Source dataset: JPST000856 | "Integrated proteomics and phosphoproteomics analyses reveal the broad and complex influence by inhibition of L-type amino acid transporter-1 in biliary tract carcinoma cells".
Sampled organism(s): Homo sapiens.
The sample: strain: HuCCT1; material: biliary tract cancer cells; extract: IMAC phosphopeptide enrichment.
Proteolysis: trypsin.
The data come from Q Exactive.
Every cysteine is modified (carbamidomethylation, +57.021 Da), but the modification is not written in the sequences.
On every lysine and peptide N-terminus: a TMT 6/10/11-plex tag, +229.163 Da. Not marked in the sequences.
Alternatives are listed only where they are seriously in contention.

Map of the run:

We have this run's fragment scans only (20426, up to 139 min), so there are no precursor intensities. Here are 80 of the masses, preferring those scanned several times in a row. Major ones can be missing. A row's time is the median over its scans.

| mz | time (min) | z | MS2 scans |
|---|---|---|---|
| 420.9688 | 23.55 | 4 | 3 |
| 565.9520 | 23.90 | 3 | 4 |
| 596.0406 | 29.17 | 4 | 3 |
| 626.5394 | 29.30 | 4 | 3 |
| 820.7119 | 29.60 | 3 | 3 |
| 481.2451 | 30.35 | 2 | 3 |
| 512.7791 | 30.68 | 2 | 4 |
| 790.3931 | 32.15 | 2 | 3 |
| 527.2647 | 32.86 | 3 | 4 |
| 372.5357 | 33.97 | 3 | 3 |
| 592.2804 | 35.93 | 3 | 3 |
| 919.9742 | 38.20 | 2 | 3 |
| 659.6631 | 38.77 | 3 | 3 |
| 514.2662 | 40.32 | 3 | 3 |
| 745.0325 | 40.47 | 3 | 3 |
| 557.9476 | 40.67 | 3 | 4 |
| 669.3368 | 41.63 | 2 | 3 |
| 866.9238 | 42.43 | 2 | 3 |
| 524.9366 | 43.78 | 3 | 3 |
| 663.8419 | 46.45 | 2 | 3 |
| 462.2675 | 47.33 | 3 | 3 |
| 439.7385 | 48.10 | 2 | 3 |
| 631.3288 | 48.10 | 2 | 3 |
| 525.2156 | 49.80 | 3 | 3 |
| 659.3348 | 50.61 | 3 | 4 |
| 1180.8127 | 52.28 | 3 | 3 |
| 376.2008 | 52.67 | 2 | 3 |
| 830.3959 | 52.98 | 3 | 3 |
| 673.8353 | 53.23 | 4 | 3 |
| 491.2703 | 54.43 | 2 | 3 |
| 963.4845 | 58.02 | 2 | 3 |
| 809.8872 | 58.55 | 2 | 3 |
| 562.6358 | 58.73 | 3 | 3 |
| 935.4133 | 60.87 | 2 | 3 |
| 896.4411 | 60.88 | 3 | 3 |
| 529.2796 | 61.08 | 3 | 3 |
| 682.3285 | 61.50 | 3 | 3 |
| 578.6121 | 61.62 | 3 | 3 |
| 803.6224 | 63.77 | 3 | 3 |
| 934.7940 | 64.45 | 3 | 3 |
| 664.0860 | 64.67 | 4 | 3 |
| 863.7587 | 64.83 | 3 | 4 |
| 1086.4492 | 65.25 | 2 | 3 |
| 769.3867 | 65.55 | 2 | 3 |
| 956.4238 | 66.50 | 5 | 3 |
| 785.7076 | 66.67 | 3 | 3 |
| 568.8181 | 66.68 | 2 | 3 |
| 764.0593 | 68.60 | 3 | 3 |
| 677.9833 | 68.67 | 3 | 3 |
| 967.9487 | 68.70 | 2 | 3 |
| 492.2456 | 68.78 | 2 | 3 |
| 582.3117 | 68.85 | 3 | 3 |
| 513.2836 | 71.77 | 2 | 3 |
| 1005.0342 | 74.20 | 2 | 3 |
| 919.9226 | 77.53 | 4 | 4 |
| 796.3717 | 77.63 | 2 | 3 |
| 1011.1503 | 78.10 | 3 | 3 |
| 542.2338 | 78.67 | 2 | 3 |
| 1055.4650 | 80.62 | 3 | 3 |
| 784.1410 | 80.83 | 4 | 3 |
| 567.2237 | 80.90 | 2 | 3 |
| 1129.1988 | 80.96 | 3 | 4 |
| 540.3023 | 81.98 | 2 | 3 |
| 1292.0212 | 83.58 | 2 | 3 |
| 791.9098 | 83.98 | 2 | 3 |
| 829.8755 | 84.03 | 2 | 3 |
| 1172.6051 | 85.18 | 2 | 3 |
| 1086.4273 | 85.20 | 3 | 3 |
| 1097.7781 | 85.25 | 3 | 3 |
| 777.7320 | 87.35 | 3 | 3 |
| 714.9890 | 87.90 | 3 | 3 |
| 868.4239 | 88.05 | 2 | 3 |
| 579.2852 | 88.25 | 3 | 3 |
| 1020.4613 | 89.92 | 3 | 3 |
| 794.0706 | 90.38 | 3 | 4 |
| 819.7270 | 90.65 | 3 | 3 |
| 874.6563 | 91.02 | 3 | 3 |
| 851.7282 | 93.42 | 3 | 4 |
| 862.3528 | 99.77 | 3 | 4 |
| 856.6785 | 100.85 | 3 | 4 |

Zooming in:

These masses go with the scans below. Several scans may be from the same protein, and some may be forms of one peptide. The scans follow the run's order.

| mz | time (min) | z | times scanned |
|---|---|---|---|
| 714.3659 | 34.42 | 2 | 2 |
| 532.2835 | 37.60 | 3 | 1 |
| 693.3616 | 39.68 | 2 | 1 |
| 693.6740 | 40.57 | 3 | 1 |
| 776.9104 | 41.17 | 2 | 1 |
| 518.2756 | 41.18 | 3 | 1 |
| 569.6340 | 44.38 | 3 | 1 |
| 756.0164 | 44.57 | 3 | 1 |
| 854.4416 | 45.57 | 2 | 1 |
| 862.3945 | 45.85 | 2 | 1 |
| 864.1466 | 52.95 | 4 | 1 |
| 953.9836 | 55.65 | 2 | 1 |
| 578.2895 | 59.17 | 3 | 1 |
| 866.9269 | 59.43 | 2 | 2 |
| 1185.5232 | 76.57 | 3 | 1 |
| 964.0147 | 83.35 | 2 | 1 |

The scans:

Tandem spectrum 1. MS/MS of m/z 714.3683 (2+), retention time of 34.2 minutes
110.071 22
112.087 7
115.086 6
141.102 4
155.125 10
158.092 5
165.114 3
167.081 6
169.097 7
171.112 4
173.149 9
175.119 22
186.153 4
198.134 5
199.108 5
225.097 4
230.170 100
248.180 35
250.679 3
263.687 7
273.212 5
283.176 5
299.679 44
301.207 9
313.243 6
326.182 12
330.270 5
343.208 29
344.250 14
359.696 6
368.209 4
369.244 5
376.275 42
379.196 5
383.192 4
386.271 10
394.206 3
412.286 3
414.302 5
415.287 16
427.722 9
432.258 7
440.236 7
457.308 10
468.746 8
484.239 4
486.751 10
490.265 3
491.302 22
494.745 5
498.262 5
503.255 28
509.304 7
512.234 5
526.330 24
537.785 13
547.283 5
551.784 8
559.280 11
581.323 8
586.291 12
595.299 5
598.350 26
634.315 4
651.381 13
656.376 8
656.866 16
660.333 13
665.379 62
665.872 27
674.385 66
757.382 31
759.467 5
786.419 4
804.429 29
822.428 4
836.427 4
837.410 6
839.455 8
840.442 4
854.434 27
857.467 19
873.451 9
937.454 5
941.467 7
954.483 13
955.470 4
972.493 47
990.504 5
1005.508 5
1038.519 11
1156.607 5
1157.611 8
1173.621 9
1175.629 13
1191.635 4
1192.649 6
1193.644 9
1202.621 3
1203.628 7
Best hit: ARS(ph)PTDDK, probability 0.98
Assigned peaks:
112.087 → Imm-R-NH3
230.170 → intact tag
273.212 → a1
301.207 → b1
376.275 → y1
394.206 → y5-NH3++
457.308 → b2
491.302 → y2
526.330 → b3-H3PO4
665.379 → p-H3PO4++
786.419 → y5-H2O
804.429 → y5
839.455 → b6-H3PO4
873.451 → y6-H3PO4
954.483 → b7-H3PO4

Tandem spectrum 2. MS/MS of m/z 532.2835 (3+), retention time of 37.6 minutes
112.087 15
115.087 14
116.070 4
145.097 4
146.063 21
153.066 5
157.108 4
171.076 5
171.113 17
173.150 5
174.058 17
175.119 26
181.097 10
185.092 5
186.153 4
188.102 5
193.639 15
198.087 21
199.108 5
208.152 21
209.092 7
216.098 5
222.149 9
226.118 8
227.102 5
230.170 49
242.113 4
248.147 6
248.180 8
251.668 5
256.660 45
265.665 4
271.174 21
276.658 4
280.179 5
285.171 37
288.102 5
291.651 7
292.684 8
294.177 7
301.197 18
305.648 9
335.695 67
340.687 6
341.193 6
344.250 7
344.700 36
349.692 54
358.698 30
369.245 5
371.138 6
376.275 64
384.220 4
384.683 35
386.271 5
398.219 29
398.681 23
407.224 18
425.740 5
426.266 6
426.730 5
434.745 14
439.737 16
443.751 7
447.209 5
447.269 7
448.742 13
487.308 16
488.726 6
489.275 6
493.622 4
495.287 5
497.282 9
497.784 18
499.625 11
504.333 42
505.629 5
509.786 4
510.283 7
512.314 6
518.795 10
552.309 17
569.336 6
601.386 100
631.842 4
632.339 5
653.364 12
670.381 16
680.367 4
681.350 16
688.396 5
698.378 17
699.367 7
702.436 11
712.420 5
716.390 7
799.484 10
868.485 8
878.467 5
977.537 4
Best hit: RGS(ph)GEPTPQK, probability 0.99
Assigned peaks:
112.087 → Imm-R-NH3
171.113 → internal PT-CO
181.097 → internal PT-H2O
193.639 → b1++
199.108 → internal PT
209.092 → internal EP-H2O
222.149 → b2++
226.118 → internal PQ
227.102 → internal EP
230.170 → intact tag
256.660 → b3-H3PO4++
285.171 → b4-H3PO4++
292.684 → y3-NH3++
301.197 → y3++
305.648 → b3++
349.692 → b5-H3PO4++
376.275 → y1
386.271 → b1
398.219 → b6-H3PO4++
398.681 → b5++
426.266 → b2-NH3
447.209 → b6++
448.742 → b7-H3PO4++
487.308 → y2-NH3
488.726 → b7-H2O++
499.625 → p-H3PO4+++
504.333 → y2
512.314 → b3-H3PO4
569.336 → b4-H3PO4
601.386 → y3
698.378 → b5-H3PO4
702.436 → y4
799.484 → y5

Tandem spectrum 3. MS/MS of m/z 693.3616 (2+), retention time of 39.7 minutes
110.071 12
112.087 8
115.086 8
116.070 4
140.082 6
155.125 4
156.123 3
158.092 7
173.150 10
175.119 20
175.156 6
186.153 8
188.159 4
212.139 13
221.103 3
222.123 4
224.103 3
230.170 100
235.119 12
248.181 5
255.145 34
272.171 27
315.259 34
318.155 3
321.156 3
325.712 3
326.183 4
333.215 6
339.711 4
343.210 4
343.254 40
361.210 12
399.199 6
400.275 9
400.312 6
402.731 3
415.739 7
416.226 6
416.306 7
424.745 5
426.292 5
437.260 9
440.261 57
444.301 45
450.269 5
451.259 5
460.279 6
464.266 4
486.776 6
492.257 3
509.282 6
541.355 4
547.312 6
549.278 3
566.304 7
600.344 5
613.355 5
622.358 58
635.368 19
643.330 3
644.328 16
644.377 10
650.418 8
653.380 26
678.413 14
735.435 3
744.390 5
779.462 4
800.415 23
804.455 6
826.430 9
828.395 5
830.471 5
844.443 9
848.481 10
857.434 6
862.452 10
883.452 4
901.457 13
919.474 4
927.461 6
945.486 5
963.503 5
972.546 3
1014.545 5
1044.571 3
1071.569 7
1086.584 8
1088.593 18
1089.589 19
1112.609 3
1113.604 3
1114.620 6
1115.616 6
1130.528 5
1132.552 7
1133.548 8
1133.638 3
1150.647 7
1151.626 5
Best hit: ITPHTS(ph)PAPR, probability 0.98
Assigned peaks:
110.071 → Imm-H
112.087 → Imm-R-NH3
158.092 → y1-NH3
175.119 → y1
230.170 → intact tag
255.145 → y2-NH3
272.171 → y2
315.259 → a1
326.183 → y3-NH3
343.210 → y3
343.254 → b1
416.306 → a2
424.745 → b6-H3PO4++
426.292 → b2-H2O
440.261 → y4
444.301 → b2
509.282 → y5-H3PO4
541.355 → b3
644.377 → p-H3PO4++
650.418 → a4
678.413 → b4
779.462 → b5
844.443 → y8-H3PO4
848.481 → b6-H3PO4
945.486 → y9-H3PO4

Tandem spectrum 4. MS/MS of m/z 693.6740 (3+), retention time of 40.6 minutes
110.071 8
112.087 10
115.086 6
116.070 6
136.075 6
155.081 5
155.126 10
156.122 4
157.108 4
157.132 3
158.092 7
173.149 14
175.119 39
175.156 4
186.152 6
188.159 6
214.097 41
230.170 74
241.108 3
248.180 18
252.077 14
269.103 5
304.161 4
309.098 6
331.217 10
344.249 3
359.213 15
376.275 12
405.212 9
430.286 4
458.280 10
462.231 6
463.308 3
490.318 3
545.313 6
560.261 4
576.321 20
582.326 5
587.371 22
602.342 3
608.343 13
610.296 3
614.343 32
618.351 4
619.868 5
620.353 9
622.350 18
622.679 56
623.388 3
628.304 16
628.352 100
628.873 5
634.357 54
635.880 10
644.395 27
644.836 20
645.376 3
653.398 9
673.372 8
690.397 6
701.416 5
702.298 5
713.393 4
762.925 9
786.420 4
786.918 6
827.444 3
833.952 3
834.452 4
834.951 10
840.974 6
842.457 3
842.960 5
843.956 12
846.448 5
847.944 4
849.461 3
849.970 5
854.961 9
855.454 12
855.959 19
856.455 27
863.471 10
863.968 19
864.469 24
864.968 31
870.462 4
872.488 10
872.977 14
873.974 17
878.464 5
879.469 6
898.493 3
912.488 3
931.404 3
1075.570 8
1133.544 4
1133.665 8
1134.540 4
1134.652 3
Best hit: EVSQS(ph)RKPS(ph)ASER, probability 0.85
Assigned peaks:
112.087 → Imm-R-NH3
157.108 → y1-H2O
158.092 → y1-NH3
175.119 → y1
230.170 → intact tag
304.161 → y2
331.217 → a1
359.213 → b1
430.286 → a2
458.280 → b2
462.231 → y4
545.313 → b3
628.304 → y6-H3PO4
645.376 → a4
673.372 → b4
898.493 → b6-H3PO4

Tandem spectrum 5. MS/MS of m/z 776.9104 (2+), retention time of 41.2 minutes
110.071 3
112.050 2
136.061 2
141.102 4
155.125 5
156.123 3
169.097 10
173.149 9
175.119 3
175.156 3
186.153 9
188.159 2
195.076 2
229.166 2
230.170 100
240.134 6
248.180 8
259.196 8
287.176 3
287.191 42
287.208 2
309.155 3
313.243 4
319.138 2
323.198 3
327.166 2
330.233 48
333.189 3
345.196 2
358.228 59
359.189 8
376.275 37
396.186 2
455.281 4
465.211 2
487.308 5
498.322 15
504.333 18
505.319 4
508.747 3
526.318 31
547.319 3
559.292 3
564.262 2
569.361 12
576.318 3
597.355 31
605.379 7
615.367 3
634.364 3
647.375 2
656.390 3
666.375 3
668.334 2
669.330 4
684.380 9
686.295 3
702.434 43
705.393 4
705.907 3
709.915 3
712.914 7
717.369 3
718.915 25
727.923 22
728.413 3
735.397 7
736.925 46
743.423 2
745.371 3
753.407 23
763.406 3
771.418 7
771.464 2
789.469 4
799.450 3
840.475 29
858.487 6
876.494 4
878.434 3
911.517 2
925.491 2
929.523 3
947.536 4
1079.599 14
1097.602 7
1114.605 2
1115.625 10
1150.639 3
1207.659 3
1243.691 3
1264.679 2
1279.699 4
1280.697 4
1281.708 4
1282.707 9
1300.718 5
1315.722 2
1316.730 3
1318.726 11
Best hit: GAPAASS(ph)PTQK, probability 0.80; GAPAAS(ph)SPTQK, probability 0.15
Assigned peaks for the leading candidate:
141.102 → internal AP-CO
169.097 → internal AP
230.170 → intact tag
240.134 → internal APA
259.196 → a1
287.191 → b1
309.155 → internal PTQ-H2O
327.166 → internal PTQ
330.233 → a2
358.228 → b2
376.275 → y1
455.281 → b3
487.308 → y2-NH3
498.322 → a4
504.333 → y2
526.318 → b4
569.361 → a5
597.355 → b5
605.379 → y3
656.390 → a6
666.375 → b6-H2O
684.380 → b6
702.434 → y4
727.923 → p-H3PO4++
753.407 → b7-H3PO4
858.487 → y6-H3PO4
929.523 → y7-H3PO4

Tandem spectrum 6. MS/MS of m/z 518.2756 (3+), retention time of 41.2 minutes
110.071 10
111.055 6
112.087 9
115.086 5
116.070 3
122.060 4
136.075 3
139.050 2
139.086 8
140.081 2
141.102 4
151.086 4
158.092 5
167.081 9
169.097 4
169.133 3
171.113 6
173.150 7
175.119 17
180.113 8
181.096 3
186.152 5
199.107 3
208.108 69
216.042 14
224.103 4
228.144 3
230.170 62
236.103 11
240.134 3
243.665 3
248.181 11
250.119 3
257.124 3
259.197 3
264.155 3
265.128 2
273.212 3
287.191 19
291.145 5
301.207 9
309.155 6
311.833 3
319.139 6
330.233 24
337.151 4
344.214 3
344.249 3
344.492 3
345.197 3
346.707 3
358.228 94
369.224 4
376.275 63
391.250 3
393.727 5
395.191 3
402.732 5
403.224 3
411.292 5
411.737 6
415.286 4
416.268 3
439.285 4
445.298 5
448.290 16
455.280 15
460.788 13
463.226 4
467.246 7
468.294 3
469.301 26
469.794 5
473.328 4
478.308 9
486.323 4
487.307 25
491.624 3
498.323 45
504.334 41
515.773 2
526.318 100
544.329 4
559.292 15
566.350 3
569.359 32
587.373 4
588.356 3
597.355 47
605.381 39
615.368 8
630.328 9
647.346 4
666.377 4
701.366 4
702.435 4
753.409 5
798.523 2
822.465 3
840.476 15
Best hit: GAPAASS(ph)PTQK, probability 0.75; GAPAAS(ph)SPTQK, probability 0.20
Assigned peaks for the leading candidate:
141.102 → internal AP-CO
169.097 → internal AP
171.113 → internal PT-CO
181.096 → internal PT-H2O
199.107 → internal PT
230.170 → intact tag
240.134 → internal APA
259.197 → a1
287.191 → b1
330.233 → a2
358.228 → b2
376.275 → y1
455.280 → b3
486.323 → y2-H2O
487.307 → y2-NH3
498.323 → a4
504.334 → y2
526.318 → b4
569.359 → a5
587.373 → y3-H2O
588.356 → y3-NH3
597.355 → b5
605.381 → y3
666.377 → b6-H2O
702.435 → y4
753.409 → b7-H3PO4

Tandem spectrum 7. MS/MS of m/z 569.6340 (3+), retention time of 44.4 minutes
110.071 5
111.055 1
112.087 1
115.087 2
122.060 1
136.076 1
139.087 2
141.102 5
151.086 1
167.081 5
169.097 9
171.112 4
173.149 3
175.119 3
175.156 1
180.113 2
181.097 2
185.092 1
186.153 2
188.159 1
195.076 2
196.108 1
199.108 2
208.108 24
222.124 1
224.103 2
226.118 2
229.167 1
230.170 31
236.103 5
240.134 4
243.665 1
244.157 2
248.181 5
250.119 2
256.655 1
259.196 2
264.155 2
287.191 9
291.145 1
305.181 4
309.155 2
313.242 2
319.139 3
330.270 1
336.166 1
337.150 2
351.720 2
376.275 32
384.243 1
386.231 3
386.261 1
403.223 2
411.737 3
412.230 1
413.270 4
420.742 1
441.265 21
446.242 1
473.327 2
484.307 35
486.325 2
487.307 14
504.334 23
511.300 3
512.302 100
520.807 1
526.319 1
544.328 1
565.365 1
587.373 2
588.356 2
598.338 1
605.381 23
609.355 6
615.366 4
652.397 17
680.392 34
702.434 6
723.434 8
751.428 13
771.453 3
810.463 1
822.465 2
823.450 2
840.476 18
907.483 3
Best hit: GPGAPAASS(ph)PTQK, probability 0.95
Assigned peaks:
141.102 → internal AP-CO
169.097 → internal AP
171.112 → internal PT-CO
181.097 → internal PT-H2O
199.108 → internal PT
226.118 → internal PGA
230.170 → intact tag
240.134 → internal APA
244.157 → y2-NH3++
259.196 → a1
287.191 → b1
351.720 → y4++
376.275 → y1
384.243 → b2
386.231 → y5-H3PO4++
413.270 → a3
441.265 → b3
484.307 → a4
486.325 → y2-H2O
487.307 → y2-NH3
504.334 → y2
512.302 → b4
587.373 → y3-H2O
588.356 → y3-NH3
605.381 → y3
609.355 → b5
652.397 → a6
680.392 → b6
702.434 → y4
723.434 → a7
751.428 → b7
771.453 → y5-H3PO4
907.483 → b9-H3PO4

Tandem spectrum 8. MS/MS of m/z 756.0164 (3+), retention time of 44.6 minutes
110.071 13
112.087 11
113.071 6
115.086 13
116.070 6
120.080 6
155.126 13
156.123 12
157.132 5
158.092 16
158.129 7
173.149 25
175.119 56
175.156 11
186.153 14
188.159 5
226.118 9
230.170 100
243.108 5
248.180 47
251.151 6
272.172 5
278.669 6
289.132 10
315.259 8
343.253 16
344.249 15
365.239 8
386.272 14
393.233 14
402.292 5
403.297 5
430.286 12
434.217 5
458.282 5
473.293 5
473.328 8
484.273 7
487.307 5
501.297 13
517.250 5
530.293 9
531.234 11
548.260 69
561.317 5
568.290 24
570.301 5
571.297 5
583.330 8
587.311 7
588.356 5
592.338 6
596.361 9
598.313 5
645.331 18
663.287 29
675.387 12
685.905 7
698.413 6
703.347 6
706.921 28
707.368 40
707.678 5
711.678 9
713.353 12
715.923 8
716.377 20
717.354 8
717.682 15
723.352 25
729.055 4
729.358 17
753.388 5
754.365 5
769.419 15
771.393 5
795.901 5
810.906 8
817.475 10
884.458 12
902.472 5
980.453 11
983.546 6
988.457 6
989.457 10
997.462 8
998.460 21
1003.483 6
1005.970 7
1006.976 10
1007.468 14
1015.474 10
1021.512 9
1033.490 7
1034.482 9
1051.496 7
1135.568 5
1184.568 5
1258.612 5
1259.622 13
Best hit: RDNSS(ph)FDKDDNQMR, probability 0.60; RDNS(ph)SFDKDDNQMR, probability 0.40
Assigned peaks for the leading candidate:
112.087 → Imm-R-NH3
120.080 → Imm-F
158.092 → y1-NH3
175.119 → y1
230.170 → intact tag
251.151 → b2++
289.132 → y2-NH3
386.272 → b1
434.217 → y3
484.273 → b2-NH3
501.297 → b2
517.250 → b7-H3PO4++
531.234 → y4-NH3
548.260 → y4
568.290 → y7++
598.313 → b3-NH3
663.287 → y5
703.347 → internal DKDD
723.352 → p-H3PO4+++
753.388 → b9-H3PO4++
771.393 → b5-H3PO4
810.906 → b10-H3PO4++
1033.490 → b7-H3PO4
1135.568 → y7

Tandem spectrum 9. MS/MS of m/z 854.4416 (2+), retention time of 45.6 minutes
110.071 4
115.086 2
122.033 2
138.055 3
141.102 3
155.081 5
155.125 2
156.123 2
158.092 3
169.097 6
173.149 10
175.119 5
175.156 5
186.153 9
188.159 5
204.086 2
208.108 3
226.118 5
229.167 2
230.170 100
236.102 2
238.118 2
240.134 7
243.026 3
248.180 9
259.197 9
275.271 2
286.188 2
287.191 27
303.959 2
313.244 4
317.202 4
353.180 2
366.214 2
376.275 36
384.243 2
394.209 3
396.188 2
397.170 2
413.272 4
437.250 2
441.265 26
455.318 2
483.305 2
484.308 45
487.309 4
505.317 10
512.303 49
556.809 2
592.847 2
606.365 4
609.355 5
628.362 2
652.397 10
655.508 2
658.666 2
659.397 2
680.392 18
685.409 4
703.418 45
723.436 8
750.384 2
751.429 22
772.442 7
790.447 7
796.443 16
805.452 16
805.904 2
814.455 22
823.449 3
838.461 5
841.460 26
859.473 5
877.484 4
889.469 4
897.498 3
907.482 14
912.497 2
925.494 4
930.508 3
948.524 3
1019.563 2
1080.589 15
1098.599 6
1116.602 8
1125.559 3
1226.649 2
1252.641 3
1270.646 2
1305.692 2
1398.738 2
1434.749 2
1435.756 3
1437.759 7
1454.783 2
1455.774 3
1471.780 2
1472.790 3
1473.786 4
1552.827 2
Against scan 7, the neutral mass is about 0.99 Da heavier. Recurring here: that scan's b1, b2, b3, b4, b5, b6, b7 and y1. Moved by the same mass: that scan's y2 to 505.317.
Best hit: GPGAPAASSPT(ph)Q(deam)K, probability 0.90
Assigned peaks:
226.118 → internal PGA
230.170 → intact tag
240.134 → internal APA
259.197 → a1
287.191 → b1
376.275 → y1
384.243 → b2
394.209 → internal PGAPA
413.272 → a3
441.265 → b3
484.308 → a4
487.309 → y2-H2O
505.317 → y2
512.303 → b4
609.355 → b5
652.397 → a6
680.392 → b6
685.409 → y4-H3PO4
723.436 → a7
751.429 → b7
772.442 → y5-H3PO4
805.452 → p-H3PO4++
838.461 → b8
859.473 → y6-H3PO4
897.498 → a9
907.482 → b9-H2O
925.494 → b9
930.508 → y7-H3PO4
1098.599 → y9-H3PO4
1226.649 → y11-H3PO4

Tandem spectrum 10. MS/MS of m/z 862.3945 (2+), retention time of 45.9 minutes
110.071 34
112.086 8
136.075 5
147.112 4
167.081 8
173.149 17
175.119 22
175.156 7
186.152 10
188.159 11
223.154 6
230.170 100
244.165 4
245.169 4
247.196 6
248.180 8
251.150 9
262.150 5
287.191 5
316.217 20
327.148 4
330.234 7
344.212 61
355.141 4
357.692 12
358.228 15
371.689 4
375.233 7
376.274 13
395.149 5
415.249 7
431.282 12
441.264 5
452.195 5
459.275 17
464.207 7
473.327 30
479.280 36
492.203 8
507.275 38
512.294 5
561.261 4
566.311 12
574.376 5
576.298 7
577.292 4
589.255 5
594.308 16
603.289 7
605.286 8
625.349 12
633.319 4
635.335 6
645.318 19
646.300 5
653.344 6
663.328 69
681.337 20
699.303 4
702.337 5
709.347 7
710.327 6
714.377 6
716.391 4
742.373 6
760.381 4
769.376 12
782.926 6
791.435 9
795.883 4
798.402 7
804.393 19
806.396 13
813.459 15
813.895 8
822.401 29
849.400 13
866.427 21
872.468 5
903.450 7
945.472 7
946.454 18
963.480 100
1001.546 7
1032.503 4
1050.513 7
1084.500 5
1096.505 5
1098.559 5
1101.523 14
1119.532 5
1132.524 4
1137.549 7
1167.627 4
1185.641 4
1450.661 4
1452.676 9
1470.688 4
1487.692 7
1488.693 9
Best hit: NYSS(ph)PPPCHLSR, probability 0.95
Assigned peaks:
110.071 → Imm-H
112.086 → Imm-R-NH3
136.075 → Imm-Y
175.119 → y1
223.154 → internal HL-CO
230.170 → intact tag
251.150 → internal HL
262.150 → y2
316.217 → a1
344.212 → b1
355.141 → internal PPC
375.233 → y3
395.149 → internal PCH
452.195 → internal PPPC
479.280 → a2
492.203 → internal PPCH
507.275 → b2
512.294 → y4
566.311 → a3
576.298 → b3-H2O
589.255 → internal PPPCH
594.308 → b3
605.286 → internal PPCHL
663.328 → b4-H3PO4
702.337 → internal PPPCHL
760.381 → b5-H3PO4
769.376 → y6
849.400 → y7-NH3
866.427 → y7
945.472 → y8-H2O
946.454 → y8-NH3
963.480 → y8
1032.503 → y9-H3PO4
1119.532 → y10-H3PO4

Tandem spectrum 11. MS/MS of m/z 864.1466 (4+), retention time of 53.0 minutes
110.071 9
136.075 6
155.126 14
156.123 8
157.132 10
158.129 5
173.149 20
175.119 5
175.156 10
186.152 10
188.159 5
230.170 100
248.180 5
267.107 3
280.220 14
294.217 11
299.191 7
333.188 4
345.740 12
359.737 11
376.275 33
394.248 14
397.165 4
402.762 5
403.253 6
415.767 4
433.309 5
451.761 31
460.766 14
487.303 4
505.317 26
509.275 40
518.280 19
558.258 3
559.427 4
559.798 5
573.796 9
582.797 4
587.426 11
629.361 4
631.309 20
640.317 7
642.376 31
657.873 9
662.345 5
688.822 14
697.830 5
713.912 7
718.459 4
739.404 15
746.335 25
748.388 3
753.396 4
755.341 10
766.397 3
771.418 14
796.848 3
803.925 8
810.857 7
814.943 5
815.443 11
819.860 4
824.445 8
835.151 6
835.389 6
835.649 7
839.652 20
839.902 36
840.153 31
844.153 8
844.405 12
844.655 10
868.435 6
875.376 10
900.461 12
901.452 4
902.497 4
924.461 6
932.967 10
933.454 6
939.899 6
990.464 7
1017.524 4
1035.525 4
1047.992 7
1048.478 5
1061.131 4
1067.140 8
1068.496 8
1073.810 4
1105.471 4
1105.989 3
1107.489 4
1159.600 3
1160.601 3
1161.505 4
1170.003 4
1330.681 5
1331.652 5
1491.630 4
Best hit: KMS(ph)DDEDDDEEEYGKEEHEK, probability 0.99
Assigned peaks:
110.071 → Imm-H
136.075 → Imm-Y
230.170 → intact tag
267.107 → internal EH
294.217 → b1++
359.737 → b2++
376.275 → y1
394.248 → b3-H3PO4++
451.761 → b4-H3PO4++
487.303 → y2-H2O
505.317 → y2
509.275 → b5-H3PO4++
558.258 → b5++
559.427 → a1
573.796 → b6-H3PO4++
587.426 → b1
629.361 → y6++
631.309 → b7-H3PO4++
642.376 → y3
657.873 → y7++
688.822 → b8-H3PO4++
739.404 → y8++
746.335 → b9-H3PO4++
771.418 → y4
803.925 → y9++
810.857 → b10-H3PO4++
839.652 → p-H3PO4++++
839.902 → p-H3PO4++++ isotope
840.153 → p-H3PO4++++ 2nd isotope
875.376 → b11-H3PO4++
900.461 → y5
924.461 → y11-NH3++
932.967 → y11++
939.899 → b12-H3PO4++
1047.992 → y13++
1161.505 → y15-NH3++

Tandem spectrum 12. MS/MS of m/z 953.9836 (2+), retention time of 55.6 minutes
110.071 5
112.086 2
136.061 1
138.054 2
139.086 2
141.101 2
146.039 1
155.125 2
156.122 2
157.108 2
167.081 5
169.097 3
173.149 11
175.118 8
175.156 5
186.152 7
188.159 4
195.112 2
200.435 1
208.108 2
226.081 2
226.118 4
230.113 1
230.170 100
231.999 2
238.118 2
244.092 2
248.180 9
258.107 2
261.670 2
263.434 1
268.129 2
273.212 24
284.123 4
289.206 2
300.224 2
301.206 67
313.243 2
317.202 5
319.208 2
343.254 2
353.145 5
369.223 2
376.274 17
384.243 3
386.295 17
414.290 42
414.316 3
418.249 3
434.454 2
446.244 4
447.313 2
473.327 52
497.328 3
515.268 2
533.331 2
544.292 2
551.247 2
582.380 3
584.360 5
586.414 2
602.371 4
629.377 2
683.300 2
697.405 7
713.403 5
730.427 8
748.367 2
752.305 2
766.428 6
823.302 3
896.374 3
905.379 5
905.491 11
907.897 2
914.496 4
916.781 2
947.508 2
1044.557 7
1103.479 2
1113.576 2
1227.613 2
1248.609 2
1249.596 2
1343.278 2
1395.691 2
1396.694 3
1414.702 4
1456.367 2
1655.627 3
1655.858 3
Best hit: AIPADS(ph)PTDQEPK, probability 0.95
Assigned peaks:
141.101 → internal PA-CO
169.097 → internal PA
230.113 → internal QE-CO
230.170 → intact tag
244.092 → internal DQ
258.107 → internal QE
273.212 → a1
284.123 → internal PAD
301.206 → b1
376.274 → y1
386.295 → a2
414.290 → b2
473.327 → y2
582.380 → b4
584.360 → y3-H2O
602.371 → y3
697.405 → b5
713.403 → y4-NH3
730.427 → y4
766.428 → b6-H3PO4
1395.691 → y11-H3PO4
1396.694 → y11-H3PO4 isotope

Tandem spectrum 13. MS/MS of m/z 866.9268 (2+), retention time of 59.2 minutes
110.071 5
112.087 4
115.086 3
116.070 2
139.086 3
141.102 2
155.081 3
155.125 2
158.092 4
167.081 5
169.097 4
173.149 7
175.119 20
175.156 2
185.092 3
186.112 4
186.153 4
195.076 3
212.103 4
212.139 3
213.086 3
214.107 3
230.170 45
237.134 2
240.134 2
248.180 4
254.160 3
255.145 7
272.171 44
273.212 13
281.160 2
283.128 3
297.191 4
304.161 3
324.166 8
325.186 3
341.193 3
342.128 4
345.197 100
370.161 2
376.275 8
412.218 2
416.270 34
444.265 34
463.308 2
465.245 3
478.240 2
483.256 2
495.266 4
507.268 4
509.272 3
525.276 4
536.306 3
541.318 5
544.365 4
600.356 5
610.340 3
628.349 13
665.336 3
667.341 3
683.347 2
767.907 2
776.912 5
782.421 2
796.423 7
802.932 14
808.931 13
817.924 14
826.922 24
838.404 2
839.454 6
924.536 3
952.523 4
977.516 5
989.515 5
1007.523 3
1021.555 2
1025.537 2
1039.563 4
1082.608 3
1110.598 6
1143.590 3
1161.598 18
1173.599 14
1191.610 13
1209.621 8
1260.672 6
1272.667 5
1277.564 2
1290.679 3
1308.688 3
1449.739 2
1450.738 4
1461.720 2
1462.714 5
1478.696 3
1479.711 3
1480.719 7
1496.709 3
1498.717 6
Best hit: DVPSPGGLSAPSS(ph)PR, probability 0.98
Assigned peaks:
112.087 → Imm-R-NH3
141.102 → internal AP-CO
155.081 → internal PG
158.092 → y1-NH3
167.081 → internal PS-H2O
169.097 → internal AP
175.119 → y1
185.092 → internal PS
212.103 → internal PGG
230.170 → intact tag
254.160 → y2-H2O
255.145 → y2-NH3
272.171 → y2
325.186 → internal PGGL
341.193 → y3-H3PO4
345.197 → b1
412.218 → internal PGGLS
416.270 → a2
444.265 → b2
483.256 → internal PGGLSA
509.272 → internal PSPGGL
525.276 → y5-H3PO4
541.318 → b3
600.356 → a4
610.340 → b4-H2O
628.349 → b4
683.347 → y7-H3PO4
782.421 → b6
796.423 → y8-H3PO4
924.536 → a8
952.523 → b8
1007.523 → y11-H3PO4
1021.555 → b9-H2O
1039.563 → b9
1082.608 → a10
1110.598 → b10
1191.610 → y13-H3PO4
1290.679 → y14-H3PO4

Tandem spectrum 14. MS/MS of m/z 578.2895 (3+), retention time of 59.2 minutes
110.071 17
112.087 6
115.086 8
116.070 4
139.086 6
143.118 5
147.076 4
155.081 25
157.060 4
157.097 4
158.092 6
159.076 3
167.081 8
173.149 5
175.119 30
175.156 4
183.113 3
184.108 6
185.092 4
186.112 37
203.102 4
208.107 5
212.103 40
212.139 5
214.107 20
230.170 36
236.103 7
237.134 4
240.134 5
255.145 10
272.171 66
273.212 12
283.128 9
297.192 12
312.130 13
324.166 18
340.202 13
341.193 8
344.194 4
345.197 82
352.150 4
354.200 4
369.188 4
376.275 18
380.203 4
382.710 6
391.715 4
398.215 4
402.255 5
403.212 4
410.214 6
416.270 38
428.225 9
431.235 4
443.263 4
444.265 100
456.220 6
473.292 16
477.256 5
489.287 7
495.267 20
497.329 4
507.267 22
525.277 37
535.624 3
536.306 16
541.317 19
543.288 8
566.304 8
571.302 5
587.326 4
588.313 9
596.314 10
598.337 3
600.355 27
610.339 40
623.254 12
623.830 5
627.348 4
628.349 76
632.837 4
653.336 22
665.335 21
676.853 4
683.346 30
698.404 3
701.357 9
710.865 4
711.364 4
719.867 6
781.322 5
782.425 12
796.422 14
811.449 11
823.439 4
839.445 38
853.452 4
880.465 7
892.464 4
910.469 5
Same neutral mass as scan 13, in a different charge state and at about the same time. The peaks in common include scan 13's b1, b2, b3, b4, b6, y1 and y2.
Best hit: DVPSPGGLSAPSS(ph)PR, probability 0.95
Assigned peaks:
112.087 → Imm-R-NH3
155.081 → internal PG
157.097 → internal PS-CO
158.092 → y1-NH3
159.076 → internal SA
167.081 → internal PS-H2O
175.119 → y1
185.092 → internal PS
212.103 → internal PGG
230.170 → intact tag
255.145 → y2-NH3
272.171 → y2
312.130 → y5++
341.193 → y3-H3PO4
345.197 → b1
416.270 → a2
428.225 → y4-H3PO4
444.265 → b2
525.277 → y5-H3PO4
541.317 → b3
596.314 → y6-H3PO4
600.355 → a4
610.339 → b4-H2O
623.254 → y5
628.349 → b4
683.346 → y7-H3PO4
781.322 → y7
782.425 → b6
811.449 → a7
839.445 → b7
853.452 → y9-H3PO4
910.469 → y10-H3PO4

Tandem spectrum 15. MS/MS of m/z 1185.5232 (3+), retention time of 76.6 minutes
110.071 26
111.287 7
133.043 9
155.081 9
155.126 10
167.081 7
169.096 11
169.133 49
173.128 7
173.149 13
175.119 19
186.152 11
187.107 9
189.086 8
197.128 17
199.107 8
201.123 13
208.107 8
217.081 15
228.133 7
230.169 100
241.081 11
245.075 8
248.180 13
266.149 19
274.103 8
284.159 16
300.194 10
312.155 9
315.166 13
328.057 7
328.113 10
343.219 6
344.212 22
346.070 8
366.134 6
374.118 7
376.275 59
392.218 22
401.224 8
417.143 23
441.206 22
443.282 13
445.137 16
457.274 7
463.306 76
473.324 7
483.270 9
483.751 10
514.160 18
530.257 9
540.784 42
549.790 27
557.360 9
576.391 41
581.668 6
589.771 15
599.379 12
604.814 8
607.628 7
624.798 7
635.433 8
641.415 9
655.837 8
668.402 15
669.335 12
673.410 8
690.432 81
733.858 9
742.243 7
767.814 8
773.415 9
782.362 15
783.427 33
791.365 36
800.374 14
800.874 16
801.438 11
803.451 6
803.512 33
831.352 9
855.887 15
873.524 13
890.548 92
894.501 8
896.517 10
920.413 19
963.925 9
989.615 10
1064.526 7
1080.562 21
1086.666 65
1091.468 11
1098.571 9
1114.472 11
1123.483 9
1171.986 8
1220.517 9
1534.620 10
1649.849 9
Best hit: NVRS(ph)DISDQEEDEES(ph)EGCPVSINLSK, probability 0.80; NVRS(ph)DIS(ph)DQEEDEESEGCPVSINLSK, probability 0.15
Assigned peaks for the leading candidate:
133.043 → Imm-C(cam)
169.096 → internal VS-H2O
169.133 → internal PV-CO
173.128 → internal IS-CO
187.107 → internal VS
197.128 → internal PV
201.123 → internal IS
217.081 → internal ED-CO
228.133 → internal IN
230.169 → intact tag
245.075 → internal ED
266.149 → internal PVS-H2O
284.159 → internal PVS
300.194 → b3++
315.166 → internal SIN
344.212 → b1
374.118 → internal EED
376.275 → y1
392.218 → b5-H3PO4++
441.206 → b5++
443.282 → b2
463.306 → y2
549.790 → b8-H3PO4++
576.391 → y3
589.771 → b8-H2O++
599.379 → b3
668.402 → b4-H3PO4
673.410 → y4-NH3
690.432 → y4
783.427 → b5-H3PO4
803.512 → y5
873.524 → y6-NH3
890.548 → y6
896.517 → b6-H3PO4
920.413 → y14-H2O++
989.615 → y7
1086.666 → y8
1098.571 → b8-H3PO4

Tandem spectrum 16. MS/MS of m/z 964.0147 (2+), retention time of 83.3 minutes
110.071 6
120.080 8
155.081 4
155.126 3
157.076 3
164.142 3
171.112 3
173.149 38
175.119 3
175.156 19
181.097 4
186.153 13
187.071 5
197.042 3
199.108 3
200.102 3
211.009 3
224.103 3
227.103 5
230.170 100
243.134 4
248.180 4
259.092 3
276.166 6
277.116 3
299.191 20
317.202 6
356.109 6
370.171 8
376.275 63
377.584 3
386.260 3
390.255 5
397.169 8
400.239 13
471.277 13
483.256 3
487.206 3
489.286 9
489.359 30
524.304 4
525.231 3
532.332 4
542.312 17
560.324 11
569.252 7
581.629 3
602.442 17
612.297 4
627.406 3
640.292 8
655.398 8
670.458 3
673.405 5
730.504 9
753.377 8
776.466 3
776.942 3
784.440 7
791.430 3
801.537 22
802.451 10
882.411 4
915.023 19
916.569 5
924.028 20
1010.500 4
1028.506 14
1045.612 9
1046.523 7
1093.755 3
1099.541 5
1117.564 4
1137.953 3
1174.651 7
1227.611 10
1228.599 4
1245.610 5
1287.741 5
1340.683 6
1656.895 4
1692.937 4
Best hit: S(ph)TAALEEDAQILK, probability 0.85; ST(ph)AALEEDAQILK, probability 0.15
Assigned peaks for the leading candidate:
187.071 → internal DA
200.102 → internal AQ
230.170 → intact tag
243.134 → internal LE
259.092 → internal EE
376.275 → y1
397.169 → b1
400.239 → b2-H3PO4
471.277 → b3-H3PO4
487.206 → internal LEED
489.359 → y2
542.312 → b4-H3PO4
569.252 → b3
602.442 → y3
612.297 → a4
640.292 → b4
655.398 → b5-H3PO4
730.504 → y4
753.377 → b5
784.440 → b6-H3PO4
801.537 → y5
882.411 → b6
915.023 → p-H3PO4++
916.569 → y6
1028.506 → b8-H3PO4
1045.612 → y7
1099.541 → b9-H3PO4
1174.651 → y8
1227.611 → b10-H3PO4
1287.741 → y9
1340.683 → b11-H3PO4

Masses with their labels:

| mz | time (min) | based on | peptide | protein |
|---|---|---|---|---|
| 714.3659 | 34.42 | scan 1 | ARS(ph)PTDDK | PRP4K |
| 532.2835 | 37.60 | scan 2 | RGS(ph)GEPTPQK | PCNX3 |
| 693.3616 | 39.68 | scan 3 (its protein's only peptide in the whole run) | ITPHTS(ph)PAPR | PAN3 (rests on one peptide) |
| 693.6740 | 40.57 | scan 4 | EVSQS(ph)RKPS(ph)ASER | PCM1 |
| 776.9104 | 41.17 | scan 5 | GAPAASS(ph)PTQK (site uncertain) | CRYBG2 |
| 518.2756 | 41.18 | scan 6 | GAPAASS(ph)PTQK (site uncertain) | CRYBG2 |
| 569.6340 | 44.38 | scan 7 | GPGAPAASS(ph)PTQK | CRYBG2 |
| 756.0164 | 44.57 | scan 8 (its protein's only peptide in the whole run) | RDNSS(ph)FDKDDNQMR (site uncertain) | R3HDM1 (rests on one peptide) |
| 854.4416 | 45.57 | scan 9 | GPGAPAASSPT(ph)Q(deam)K | CRYBG2 |
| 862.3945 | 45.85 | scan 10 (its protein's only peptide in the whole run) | NYSS(ph)PPPCHLSR | NFX1 (rests on one peptide) |
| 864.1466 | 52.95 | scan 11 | KMS(ph)DDEDDDEEEYGKEEHEK | SUPT6H |
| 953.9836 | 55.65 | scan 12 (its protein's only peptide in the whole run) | AIPADS(ph)PTDQEPK | FLVCR1 (rests on one peptide) |
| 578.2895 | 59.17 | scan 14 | DVPSPGGLSAPSS(ph)PR | CRYBG2 |
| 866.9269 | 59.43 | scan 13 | DVPSPGGLSAPSS(ph)PR | CRYBG2 |
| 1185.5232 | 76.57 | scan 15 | NVRS(ph)DISDQEEDEES(ph)EGCPVSINLSK (site uncertain) | PCM1 |
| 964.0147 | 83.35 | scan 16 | S(ph)TAALEEDAQILK (site uncertain) | ARHGEF7 (or a close relative) |

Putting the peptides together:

- Scans 4 and 15: 2 peptides of Pericentriolar material 1 protein (PCM1, Q15154). These scans cover residues 376-388 and 1762-1787 of its 2024 residues.
- Scans 5, 6, 7, 9, 13 and 14: 3 peptides of Beta/gamma crystallin domain-containing protein 2 (CRYBG2, Q8N1P7). These scans cover residues 429-443 and 500-512 of its 1661 residues.